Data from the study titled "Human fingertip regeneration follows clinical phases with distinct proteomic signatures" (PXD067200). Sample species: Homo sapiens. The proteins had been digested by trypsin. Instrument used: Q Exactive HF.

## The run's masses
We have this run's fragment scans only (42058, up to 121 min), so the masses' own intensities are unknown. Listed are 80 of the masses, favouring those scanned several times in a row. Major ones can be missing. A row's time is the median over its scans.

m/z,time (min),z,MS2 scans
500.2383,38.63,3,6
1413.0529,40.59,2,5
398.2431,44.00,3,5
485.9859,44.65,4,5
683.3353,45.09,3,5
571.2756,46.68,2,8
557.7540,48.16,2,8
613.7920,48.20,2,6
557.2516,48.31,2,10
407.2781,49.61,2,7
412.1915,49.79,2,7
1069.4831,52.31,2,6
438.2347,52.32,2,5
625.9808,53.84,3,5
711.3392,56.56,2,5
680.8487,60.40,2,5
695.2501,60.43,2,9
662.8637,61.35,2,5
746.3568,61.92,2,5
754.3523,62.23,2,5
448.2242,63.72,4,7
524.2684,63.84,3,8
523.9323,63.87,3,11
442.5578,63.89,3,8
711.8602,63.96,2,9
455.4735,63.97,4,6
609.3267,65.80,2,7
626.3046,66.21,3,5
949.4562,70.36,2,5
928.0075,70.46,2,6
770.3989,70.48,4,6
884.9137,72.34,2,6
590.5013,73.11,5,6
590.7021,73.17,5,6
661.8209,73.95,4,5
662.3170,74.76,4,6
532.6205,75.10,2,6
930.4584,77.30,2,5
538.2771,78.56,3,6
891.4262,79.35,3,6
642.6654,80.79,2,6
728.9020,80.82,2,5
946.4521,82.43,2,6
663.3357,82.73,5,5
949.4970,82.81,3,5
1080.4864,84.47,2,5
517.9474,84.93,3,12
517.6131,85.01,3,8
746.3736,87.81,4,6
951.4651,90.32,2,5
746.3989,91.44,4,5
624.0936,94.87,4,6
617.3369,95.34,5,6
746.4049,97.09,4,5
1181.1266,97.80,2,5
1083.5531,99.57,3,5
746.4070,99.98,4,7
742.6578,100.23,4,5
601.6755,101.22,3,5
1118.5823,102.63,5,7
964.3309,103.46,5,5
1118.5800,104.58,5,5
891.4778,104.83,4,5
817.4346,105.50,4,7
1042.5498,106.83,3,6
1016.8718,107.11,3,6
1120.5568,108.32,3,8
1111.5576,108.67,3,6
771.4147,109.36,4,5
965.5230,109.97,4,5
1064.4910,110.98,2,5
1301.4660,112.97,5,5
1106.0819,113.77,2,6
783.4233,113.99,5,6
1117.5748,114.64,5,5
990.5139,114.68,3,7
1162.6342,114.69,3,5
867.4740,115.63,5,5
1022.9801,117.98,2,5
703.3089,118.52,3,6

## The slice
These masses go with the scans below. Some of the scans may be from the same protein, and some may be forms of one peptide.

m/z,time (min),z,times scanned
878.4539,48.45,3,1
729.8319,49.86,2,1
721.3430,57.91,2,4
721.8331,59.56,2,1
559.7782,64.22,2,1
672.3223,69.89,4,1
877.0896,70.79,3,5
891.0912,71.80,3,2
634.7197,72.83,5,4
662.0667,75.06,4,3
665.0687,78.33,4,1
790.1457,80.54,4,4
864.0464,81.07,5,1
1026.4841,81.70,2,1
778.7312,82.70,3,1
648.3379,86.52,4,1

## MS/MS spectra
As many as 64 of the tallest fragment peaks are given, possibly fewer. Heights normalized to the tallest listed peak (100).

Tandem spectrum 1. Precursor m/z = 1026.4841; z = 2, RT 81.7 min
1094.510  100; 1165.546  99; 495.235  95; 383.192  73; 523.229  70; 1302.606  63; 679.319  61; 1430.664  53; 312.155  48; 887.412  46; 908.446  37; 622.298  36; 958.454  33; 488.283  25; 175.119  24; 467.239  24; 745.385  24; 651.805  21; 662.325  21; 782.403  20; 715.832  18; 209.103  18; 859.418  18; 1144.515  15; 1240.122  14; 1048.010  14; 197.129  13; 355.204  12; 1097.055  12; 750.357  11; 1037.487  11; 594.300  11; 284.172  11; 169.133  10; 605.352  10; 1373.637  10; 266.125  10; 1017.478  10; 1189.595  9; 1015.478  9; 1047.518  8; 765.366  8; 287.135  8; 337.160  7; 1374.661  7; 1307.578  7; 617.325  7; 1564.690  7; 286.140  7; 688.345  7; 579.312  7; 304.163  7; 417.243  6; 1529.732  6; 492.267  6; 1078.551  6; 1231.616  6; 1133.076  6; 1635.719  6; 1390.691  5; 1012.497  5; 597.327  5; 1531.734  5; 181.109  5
Explained peaks: 175.119 = y1, 908.446 = y8, 1037.487 = y9, 1094.510 = y10, 958.454 = b7, 1015.478 = b8, 1144.515 = b9, 662.325 = y6-H2O, 1017.478 = precursor-H2O++
Best candidate: (+27.99)-SC(+57.02)LQRREGEEVTGSM(+15.99)IR (confidence 20%) / S(+27.99)C(+57.02)LQRREGEEVTGSM(+15.99)IR (confidence 15%)
These differ only in where the modification sits.

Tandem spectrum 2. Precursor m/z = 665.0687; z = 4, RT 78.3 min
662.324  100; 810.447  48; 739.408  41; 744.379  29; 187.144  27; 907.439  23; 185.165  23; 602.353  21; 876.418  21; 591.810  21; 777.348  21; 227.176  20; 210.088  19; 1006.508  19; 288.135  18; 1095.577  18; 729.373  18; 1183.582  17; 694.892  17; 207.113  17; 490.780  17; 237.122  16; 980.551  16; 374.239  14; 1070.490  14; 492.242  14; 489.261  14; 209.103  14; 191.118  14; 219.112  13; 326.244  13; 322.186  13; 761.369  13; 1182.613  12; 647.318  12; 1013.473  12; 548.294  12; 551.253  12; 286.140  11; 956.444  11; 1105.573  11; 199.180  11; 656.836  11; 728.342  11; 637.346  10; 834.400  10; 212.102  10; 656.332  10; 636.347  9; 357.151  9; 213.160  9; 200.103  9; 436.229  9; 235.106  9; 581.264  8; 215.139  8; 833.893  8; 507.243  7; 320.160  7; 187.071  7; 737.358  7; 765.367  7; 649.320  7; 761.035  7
Explained peaks: 322.186 = y2, 436.229 = y3, 777.348 = y6, 876.418 = y7, 1013.473 = y8, 507.243 = y8++, 765.367 = y12++, 833.893 = y13++, 187.071 = b2, 662.324 = b6, 834.400 = y13++ iso1
Best candidate: (+27.99)-GTFSQLSELHC(+57.02)DKLHVDPENFR (confidence 10%) / GTFS(+27.99)QLSELHC(+57.02)DKLHVDPENFR (confidence 10%) / GTFSQLS(+27.99)ELHC(+57.02)DKLHVDPENFR (confidence 10%) / GT(+27.99)FSQLSELHC(+57.02)DKLHVDPENFR (confidence 10%)
These differ only in where the modification sits.

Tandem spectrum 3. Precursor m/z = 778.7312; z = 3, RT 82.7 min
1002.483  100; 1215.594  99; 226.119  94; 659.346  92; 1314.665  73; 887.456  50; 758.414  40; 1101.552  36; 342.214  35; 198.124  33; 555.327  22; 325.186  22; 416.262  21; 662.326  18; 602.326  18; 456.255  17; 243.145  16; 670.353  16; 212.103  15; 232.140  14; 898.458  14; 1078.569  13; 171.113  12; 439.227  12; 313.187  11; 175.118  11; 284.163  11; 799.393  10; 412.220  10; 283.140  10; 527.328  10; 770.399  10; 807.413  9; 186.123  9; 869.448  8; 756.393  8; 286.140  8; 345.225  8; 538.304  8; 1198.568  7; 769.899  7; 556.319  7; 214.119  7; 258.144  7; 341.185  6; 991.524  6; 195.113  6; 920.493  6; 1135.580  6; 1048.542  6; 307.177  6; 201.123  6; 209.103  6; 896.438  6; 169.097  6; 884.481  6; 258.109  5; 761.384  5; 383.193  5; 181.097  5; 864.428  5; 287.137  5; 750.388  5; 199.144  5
Explained peaks: 175.118 = y1, 232.140 = y2, 345.225 = y3, 416.262 = y4, 602.326 = y6, 659.346 = y7, 896.438 = y16++, 325.186 = b4-H2O, 412.220 = b5-H2O
Best candidate: AAVTSLWSK(+42.05)M(+15.99)NVEEAGGEALGR (confidence 30%)

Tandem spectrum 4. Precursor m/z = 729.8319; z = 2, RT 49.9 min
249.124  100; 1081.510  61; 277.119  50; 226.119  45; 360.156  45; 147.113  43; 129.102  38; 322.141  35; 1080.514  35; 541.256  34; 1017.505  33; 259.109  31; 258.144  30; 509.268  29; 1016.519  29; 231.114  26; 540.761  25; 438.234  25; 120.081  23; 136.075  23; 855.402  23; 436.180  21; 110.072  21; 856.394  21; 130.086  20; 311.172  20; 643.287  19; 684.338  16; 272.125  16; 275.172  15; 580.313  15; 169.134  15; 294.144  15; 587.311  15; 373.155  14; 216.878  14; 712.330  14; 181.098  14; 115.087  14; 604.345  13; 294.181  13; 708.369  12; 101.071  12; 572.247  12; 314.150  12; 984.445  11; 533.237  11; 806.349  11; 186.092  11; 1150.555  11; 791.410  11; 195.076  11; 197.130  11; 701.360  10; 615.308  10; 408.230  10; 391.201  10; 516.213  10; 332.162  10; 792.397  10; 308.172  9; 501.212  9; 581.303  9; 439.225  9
Explained peaks: 147.113 = y1, 275.172 = y2, 438.234 = y3, 509.268 = y4, 580.313 = y5, 708.369 = y6, 855.402 = y7, 984.445 = y8, 1081.510 = y9, 541.256 = y9++, 277.119 = b2, 129.102 = y1-H2O, 130.086 = y1-NH3, 258.144 = y2-NH3, 791.410 = y7-CH4SO, 1017.505 = y9-CH4SO, 259.109 = b2-H2O, 360.156 = b3-H2O, 249.124 = a2, 101.071 = immonium Q, 120.081 = immonium F, 136.075 = immonium Y
Best candidate: EFTPQ(+0.98)M(+15.99)QAAYQK (confidence 98%)

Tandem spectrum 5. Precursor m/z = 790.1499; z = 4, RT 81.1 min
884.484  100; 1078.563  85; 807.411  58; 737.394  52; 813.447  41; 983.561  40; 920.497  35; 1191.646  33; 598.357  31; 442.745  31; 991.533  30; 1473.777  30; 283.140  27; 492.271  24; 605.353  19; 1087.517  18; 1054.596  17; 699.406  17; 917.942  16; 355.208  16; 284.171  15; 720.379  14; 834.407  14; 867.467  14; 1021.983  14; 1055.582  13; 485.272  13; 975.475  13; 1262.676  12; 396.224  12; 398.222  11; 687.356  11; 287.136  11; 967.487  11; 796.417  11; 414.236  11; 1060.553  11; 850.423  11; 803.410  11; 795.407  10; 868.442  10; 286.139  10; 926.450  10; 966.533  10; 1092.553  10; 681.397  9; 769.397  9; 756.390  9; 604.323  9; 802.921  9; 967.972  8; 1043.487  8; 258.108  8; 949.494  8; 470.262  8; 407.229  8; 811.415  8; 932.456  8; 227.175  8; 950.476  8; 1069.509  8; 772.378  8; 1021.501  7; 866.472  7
Explained peaks: 1078.563 = y9, 1191.646 = y10, 1262.676 = y11, 802.921 = y14++, 227.175 = b2, 1060.553 = y9-H2O, 1473.777 = y13-NH3, 737.394 = y13-NH3++, 1087.517 = b19-NH3++, 398.222 = int. IFH
Best candidate: IIFHENYNAGTYQNDIALIEM(+15.99)KKDGNK at M+2 (confidence 50%)

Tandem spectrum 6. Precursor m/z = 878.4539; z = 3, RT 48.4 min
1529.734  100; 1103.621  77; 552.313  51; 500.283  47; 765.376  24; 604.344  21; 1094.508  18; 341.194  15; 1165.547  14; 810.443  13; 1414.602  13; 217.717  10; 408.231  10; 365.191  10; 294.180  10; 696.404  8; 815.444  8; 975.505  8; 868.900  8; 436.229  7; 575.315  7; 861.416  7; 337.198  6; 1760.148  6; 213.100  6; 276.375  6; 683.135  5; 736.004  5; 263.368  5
Explained peaks: -
Best candidate: no peptide assigned

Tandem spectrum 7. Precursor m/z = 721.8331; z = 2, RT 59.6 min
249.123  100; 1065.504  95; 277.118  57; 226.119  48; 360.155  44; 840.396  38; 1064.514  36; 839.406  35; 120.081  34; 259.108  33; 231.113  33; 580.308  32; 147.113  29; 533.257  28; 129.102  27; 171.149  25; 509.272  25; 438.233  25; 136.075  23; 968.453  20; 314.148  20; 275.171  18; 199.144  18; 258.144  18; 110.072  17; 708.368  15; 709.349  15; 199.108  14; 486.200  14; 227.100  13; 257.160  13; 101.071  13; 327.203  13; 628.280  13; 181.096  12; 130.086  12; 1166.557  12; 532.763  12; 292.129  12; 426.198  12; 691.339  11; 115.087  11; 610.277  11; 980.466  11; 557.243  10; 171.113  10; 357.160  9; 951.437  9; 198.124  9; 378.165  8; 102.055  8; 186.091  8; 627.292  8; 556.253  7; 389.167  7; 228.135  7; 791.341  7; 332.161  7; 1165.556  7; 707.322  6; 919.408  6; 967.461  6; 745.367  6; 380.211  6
Relative to scan 4, the neutral mass is about 16.00 Da lighter. Shared peaks include scan 4's b2, y1, y2, y3, y4 and y5. Moved by the same mass, divided by the ion's charge: that scan's y8 to 968.453, y9 to 1065.504, y9++ to 533.257.
Explained peaks: 147.113 = y1, 275.171 = y2, 438.233 = y3, 509.272 = y4, 580.308 = y5, 709.349 = y6, 840.396 = y7, 968.453 = y8, 1065.504 = y9, 533.257 = y9++, 1166.557 = y10, 277.118 = b2, 378.165 = b3, 129.102 = y1-H2O, 130.086 = y1-NH3, 257.160 = y2-H2O, 258.144 = y2-NH3, 951.437 = y8-NH3, 259.108 = b2-H2O, 360.155 = b3-H2O, 102.055 = a1, 249.123 = a2, 171.113 = int. TP-CO, 181.096 = int. TP-H2O, 198.124 = int. PQ-CO, 199.108 = int. TP, 226.119 = int. PQ, 292.129 = int. YQ, 357.160 = int. PQM, 486.200 = int. PQMQ(+0.98), 628.280 = int. PQMQ(+0.98)AA, 101.071 = immonium Q, 120.081 = immonium F, 136.075 = immonium Y
Best candidate: EFTPQMQ(+0.98)AAYQK (confidence 55%) / EFTPQ(+0.98)MQAAYQK (confidence 45%)
These differ only in where the modification sits.

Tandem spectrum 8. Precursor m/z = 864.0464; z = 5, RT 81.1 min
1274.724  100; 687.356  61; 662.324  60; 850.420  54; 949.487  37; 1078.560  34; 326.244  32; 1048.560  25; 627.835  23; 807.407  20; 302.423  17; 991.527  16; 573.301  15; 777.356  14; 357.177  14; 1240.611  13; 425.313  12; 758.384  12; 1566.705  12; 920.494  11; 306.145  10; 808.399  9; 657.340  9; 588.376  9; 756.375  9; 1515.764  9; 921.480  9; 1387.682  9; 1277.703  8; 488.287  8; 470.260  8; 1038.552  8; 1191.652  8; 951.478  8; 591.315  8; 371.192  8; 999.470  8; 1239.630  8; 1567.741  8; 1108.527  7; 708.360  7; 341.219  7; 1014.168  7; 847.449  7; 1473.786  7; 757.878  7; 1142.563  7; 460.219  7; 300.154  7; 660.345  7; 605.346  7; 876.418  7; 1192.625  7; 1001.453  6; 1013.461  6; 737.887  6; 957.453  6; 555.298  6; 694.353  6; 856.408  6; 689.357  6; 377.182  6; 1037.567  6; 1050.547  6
Explained peaks: 1274.724 = y11, 1038.552 = y19++, 341.219 = b3
Best candidate: VQLSNDFDEYIMAIEQTIKSGSDEVQVGQQRTFISPIK at M+2 (confidence 55%)

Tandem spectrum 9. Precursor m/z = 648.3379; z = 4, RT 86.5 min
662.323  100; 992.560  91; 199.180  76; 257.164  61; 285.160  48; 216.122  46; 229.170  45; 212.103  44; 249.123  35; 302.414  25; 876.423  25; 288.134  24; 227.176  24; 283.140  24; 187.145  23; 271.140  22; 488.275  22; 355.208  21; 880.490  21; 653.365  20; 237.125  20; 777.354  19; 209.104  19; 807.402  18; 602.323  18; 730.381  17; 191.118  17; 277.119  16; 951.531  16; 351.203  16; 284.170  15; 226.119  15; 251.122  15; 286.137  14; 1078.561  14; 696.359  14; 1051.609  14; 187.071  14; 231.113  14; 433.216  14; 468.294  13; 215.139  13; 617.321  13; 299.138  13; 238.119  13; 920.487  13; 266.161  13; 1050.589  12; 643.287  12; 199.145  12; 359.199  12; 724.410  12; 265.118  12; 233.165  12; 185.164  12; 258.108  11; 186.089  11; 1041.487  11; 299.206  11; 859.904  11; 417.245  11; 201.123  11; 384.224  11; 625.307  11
Explained peaks: 284.170 = y2, 355.208 = y3, 468.294 = y4, 653.365 = y6, 724.410 = y7, 880.490 = y9, 951.531 = y10, 1050.589 = y11, 277.119 = b2, 266.161 = y2-H2O, 249.123 = a2
Best candidate: EFTPQM(+15.99)QAAYQKVVAGVANALAHK at M+2 (confidence 75%)

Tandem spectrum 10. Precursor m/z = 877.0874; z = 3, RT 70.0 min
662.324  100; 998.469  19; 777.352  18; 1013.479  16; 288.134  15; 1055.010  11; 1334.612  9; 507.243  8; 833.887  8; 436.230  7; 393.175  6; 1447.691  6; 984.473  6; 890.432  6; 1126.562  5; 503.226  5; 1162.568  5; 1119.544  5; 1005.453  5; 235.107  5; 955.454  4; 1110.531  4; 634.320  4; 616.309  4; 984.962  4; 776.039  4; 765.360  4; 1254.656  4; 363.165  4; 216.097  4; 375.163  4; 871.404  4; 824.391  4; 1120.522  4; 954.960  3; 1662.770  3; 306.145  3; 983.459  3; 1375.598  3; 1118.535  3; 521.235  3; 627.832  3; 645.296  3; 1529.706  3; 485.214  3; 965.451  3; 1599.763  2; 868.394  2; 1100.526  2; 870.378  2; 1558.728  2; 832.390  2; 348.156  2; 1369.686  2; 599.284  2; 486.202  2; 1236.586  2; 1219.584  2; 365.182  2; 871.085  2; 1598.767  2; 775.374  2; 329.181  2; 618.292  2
Explained peaks: 436.230 = y3, 662.324 = y5, 777.352 = y6, 1013.479 = y8, 507.243 = y8++, 1126.562 = y9, 1254.656 = y10, 627.832 = y10++, 1369.686 = y11, 1529.706 = y12, 765.360 = y12++, 833.887 = y13++, 890.432 = y14++, 954.960 = y15++, 998.469 = y16++, 1055.010 = y17++, 775.374 = y19+++, 824.391 = y20+++, 306.145 = b3, 393.175 = b4, 521.235 = b5, 634.320 = b6, 1100.526 = b10, 1375.598 = b12, 984.473 = b17++, 645.296 = y5-NH3, 1110.531 = y18-NH3++, 288.134 = b3-H2O, 375.163 = b4-H2O, 503.226 = b5-H2O, 616.309 = b6-H2O, 832.390 = b8-H2O, 1598.767 = b14-H2O, 365.182 = a4, 871.085 = precursor-H2O+++, 871.404 = precursor-NH3+++, 216.097 = int. SQ, 235.107 = int. FS, 329.181 = int. SQL, 363.165 = int. FSQ, 955.454 = y15++ iso1, 1599.763 = b14-H2O iso1
Best candidate: GTFSQLSELHC(+57.02)DKLHVDPENFR (confidence 99%)

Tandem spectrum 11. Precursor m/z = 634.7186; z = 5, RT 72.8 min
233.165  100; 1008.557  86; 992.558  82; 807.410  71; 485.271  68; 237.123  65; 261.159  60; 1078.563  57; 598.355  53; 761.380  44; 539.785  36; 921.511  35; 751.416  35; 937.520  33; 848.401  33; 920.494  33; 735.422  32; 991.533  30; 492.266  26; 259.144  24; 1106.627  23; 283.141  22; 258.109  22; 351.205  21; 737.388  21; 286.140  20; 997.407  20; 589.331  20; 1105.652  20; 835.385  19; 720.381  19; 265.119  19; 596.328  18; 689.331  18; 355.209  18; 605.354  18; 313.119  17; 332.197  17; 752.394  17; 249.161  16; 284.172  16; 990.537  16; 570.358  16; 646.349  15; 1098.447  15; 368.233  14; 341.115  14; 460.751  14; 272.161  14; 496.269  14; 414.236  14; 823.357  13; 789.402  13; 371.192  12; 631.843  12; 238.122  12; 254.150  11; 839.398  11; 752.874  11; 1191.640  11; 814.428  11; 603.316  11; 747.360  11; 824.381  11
Explained peaks: 261.159 = y2, 1078.563 = y9, 539.785 = y9++, 1191.640 = y10, 596.328 = y10++, 631.843 = y11++, 839.398 = y22+++, 737.388 = y13-NH3++
Best candidate: IIFHE(+14.02)NYNAGTYQNDIALIEM(+15.99)KKDGNK (confidence 20%) / IIFHENYNAGTYQND(+14.02)IALIEM(+15.99)KKDGNK (confidence 10%)
These differ only in where the modification sits.

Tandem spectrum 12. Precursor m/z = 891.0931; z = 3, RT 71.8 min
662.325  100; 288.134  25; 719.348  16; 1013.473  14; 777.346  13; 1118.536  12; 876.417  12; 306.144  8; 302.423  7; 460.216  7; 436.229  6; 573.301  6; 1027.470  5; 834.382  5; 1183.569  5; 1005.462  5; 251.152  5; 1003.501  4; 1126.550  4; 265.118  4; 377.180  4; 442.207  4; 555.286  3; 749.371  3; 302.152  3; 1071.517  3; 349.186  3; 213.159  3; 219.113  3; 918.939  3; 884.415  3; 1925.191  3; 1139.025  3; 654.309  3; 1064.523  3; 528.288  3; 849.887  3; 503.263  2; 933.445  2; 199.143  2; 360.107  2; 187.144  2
Explained peaks: 436.229 = y3, 662.325 = y5, 777.346 = y6, 876.417 = y7, 1013.473 = y8, 1126.550 = y9, 1183.569 = y19++, 306.144 = b3, 1005.462 = b17++, 1118.536 = b19++, 288.134 = b3-H2O
Best candidate: GTFSQLSELHC(+57.02)DK(+42.01)LHVDPENFR (confidence 35%)

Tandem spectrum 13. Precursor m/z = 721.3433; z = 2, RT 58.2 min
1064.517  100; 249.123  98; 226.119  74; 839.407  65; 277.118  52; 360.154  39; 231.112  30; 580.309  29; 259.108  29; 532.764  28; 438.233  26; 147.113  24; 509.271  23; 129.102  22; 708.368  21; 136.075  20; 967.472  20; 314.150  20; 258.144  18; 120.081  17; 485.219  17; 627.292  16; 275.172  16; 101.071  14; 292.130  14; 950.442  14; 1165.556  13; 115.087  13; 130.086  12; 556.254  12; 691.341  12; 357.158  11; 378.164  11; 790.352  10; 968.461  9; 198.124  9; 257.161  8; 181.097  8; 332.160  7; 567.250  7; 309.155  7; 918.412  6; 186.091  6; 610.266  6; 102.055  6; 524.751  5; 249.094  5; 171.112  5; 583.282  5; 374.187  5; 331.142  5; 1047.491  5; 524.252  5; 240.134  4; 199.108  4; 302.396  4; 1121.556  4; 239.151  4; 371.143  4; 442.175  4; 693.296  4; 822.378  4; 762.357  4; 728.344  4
Relative to scan 4, the neutral mass is about 16.98 Da lighter. Shared peaks include scan 4's b2, y1, y2, y3, y4, y5 and y6. Shifted by that mass, divided by the ion's charge: scan 4's y8 to 967.472, y9 to 1064.517, y9++ to 532.764.
Explained peaks: 147.113 = y1, 275.172 = y2, 438.233 = y3, 509.271 = y4, 580.309 = y5, 708.368 = y6, 839.407 = y7, 967.472 = y8, 1064.517 = y9, 532.764 = y9++, 1165.556 = y10, 583.282 = y10++, 277.118 = b2, 378.164 = b3, 129.102 = y1-H2O, 130.086 = y1-NH3, 257.161 = y2-H2O, 258.144 = y2-NH3, 691.341 = y6-NH3, 822.378 = y7-NH3, 950.442 = y8-NH3, 1047.491 = y9-NH3, 524.252 = y9-NH3++, 259.108 = b2-H2O, 360.154 = b3-H2O, 102.055 = a1, 249.123 = a2, 171.112 = int. TP-CO, 181.097 = int. TP-H2O, 198.124 = int. PQ-CO, 199.108 = int. TP, 226.119 = int. PQ, 292.130 = int. YQ, 331.142 = int. MQA, 357.158 = int. PQM, 485.219 = int. PQMQ, 556.254 = int. PQMQA, 627.292 = int. PQMQAA, 101.071 = immonium Q, 120.081 = immonium F, 136.075 = immonium Y, 524.751 = y9-NH3++ iso1
Best candidate: EFTPQMQAAYQK (confidence 99%)

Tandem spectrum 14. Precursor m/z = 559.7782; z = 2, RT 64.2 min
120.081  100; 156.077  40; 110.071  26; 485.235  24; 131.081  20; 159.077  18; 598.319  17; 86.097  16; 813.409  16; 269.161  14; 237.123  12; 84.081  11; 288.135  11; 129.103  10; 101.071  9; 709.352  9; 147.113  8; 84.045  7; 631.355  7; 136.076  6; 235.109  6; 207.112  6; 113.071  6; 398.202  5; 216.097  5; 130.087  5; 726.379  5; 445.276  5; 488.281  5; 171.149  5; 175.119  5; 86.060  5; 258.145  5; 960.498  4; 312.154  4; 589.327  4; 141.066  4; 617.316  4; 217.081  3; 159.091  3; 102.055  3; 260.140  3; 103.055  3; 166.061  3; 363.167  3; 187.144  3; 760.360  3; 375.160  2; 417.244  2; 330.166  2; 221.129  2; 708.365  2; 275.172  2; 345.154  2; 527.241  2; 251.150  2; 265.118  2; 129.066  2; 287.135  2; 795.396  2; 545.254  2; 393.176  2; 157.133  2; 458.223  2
Explained peaks: 156.077 = y1, 269.161 = y2, 398.202 = y3, 485.235 = y4, 598.319 = y5, 726.379 = y6, 813.409 = y7, 159.077 = b2, 393.176 = b4, 251.150 = y2-H2O, 708.365 = y6-H2O, 709.352 = y6-NH3, 795.396 = y7-H2O, 141.066 = b2-H2O, 288.135 = b3-H2O, 131.081 = a2, 207.112 = int. FS-CO, 216.097 = int. SQ, 217.081 = int. SE, 235.109 = int. FS, 312.154 = int. LSE-H2O, 330.166 = int. LSE, 345.154 = int. FSQ-H2O, 363.167 = int. FSQ, 458.223 = int. QLSE, 84.045 = immonium E-H2O, 86.097 = immonium L/I, 101.071 = immonium Q, 102.055 = immonium E, 110.071 = immonium H, 120.081 = immonium F
Best candidate: GTFSQLSELH (confidence 99%)

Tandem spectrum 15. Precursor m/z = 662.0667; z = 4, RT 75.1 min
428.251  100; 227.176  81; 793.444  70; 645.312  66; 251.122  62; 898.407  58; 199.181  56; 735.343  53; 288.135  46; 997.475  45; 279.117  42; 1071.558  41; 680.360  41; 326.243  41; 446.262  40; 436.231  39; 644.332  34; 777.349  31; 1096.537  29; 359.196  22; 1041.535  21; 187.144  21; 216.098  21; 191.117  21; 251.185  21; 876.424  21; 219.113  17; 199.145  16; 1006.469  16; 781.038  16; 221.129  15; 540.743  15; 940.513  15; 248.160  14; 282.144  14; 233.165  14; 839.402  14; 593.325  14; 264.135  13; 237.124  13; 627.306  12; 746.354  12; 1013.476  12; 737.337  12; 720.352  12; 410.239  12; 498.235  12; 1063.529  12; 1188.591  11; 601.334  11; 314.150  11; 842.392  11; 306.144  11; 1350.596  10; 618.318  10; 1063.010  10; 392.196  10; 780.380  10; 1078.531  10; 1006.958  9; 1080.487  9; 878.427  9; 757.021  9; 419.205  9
Explained peaks: 436.231 = y3, 777.349 = y6, 876.424 = y7, 1013.476 = y8, 1006.469 = y16++, 1063.010 = y17++, 306.144 = b3, 737.337 = b19+++, 419.205 = y3-NH3, 498.235 = y8-H2O++, 997.475 = y16-H2O++, 288.135 = b3-H2O
Best candidate: GTFSQLSELH(+15.99)C(+57.02)DKLHVDPENFR (confidence 35%)

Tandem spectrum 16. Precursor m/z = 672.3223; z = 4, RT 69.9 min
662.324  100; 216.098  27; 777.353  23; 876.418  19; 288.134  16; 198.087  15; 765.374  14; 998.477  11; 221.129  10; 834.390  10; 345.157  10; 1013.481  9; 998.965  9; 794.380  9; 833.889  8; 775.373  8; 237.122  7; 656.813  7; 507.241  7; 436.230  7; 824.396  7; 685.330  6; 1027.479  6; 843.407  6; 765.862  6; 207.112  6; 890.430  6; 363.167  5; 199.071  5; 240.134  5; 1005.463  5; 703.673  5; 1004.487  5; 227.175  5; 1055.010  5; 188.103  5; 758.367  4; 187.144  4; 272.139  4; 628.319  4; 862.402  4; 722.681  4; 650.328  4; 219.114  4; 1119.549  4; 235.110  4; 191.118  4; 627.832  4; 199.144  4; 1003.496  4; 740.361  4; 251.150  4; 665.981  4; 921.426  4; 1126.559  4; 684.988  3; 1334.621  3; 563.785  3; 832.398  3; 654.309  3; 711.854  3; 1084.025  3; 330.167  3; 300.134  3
Relative to scan 10, this peptide measures about 57.02 Da heavier. The peaks in common include that scan's y9, y10++, y13++, y14++, y16++, y17++, y19+++ and y20+++. Shifted by that mass: scan 10's b3 to 363.167.
Explained peaks: 436.230 = y3, 662.324 = y5, 777.353 = y6, 876.418 = y7, 1013.481 = y8, 507.241 = y8++, 1126.559 = y9, 563.785 = y9++, 627.832 = y10++, 833.889 = y13++, 890.430 = y14++, 998.477 = y16++, 665.981 = y16+++, 1055.010 = y17++, 703.673 = y17+++, 775.373 = y19+++, 824.396 = y20+++, 216.098 = b2, 363.167 = b3, 198.087 = b2-H2O, 345.157 = b3-H2O, 188.103 = a2, 207.112 = int. FS-CO, 235.110 = int. FS, 251.150 = int. LH, 330.167 = int. LSE, 834.390 = y13++ iso1
Best candidate: (+57.02)-GTFSQLSELHC(+57.02)DKLHVDPENFR (confidence 70%)

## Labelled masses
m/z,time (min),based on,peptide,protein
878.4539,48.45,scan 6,unknown,-
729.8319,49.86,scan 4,EFTPQ(+0.98)M(+15.99)QAAYQK,HBD (or a close relative)
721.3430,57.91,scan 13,EFTPQMQAAYQK,HBD (or a close relative)
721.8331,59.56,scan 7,EFTPQMQ(+0.98)AAYQK (site uncertain),HBD (or a close relative)
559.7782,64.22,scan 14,GTFSQLSELH,HBD (or a close relative)
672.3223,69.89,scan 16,(+57.02)-GTFSQLSELHC(+57.02)DKLHVDPENFR (uncertain),"HBD (or a close relative), if the peptide is right"
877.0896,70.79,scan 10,GTFSQLSELHC(+57.02)DKLHVDPENFR,HBD (or a close relative)
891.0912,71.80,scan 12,GTFSQLSELHC(+57.02)DK(+42.01)LHVDPENFR (only a guess),"HBD (or a close relative), if the peptide is right"
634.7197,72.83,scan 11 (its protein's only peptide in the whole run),IIFHE(+14.02)NYNAGTYQNDIALIEM(+15.99)KKDGNK (only a guess),"CFI, if the peptide is right (rests on one peptide)"
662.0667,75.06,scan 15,GTFSQLSELH(+15.99)C(+57.02)DKLHVDPENFR (only a guess),"HBD (or a close relative), if the peptide is right"
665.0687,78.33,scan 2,(+27.99)-GTFSQLSELHC(+57.02)DKLHVDPENFR (only a guess),"HBD (or a close relative), if the peptide is right"
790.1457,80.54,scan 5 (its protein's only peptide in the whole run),IIFHENYNAGTYQNDIALIEM(+15.99)KKDGNK at M+2 (uncertain),"CFI, if the peptide is right (rests on one peptide)"
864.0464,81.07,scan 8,VQLSNDFDEYIMAIEQTIKSGSDEVQVGQQRTFISPIK at M+2 (uncertain),"C3, if the peptide is right"
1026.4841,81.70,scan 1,(+27.99)-SC(+57.02)LQRREGEEVTGSM(+15.99)IR (only a guess),"POLQ, if the peptide is right"
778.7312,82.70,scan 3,AAVTSLWSK(+42.05)M(+15.99)NVEEAGGEALGR (only a guess),"HBE1 (or a close relative), if the peptide is right"
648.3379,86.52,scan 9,EFTPQM(+15.99)QAAYQKVVAGVANALAHK at M+2 (uncertain),"HBD (or a close relative), if the peptide is right"

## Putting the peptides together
- Scans 4, 7, 10, 13 and 14: 3 peptides of Hemoglobin subunit delta (HBD, P02042). These scans cover residues 84-105 and 122-133 of its 147 residues. Scans 2, 9, 12, 15 and 16 may belong here too.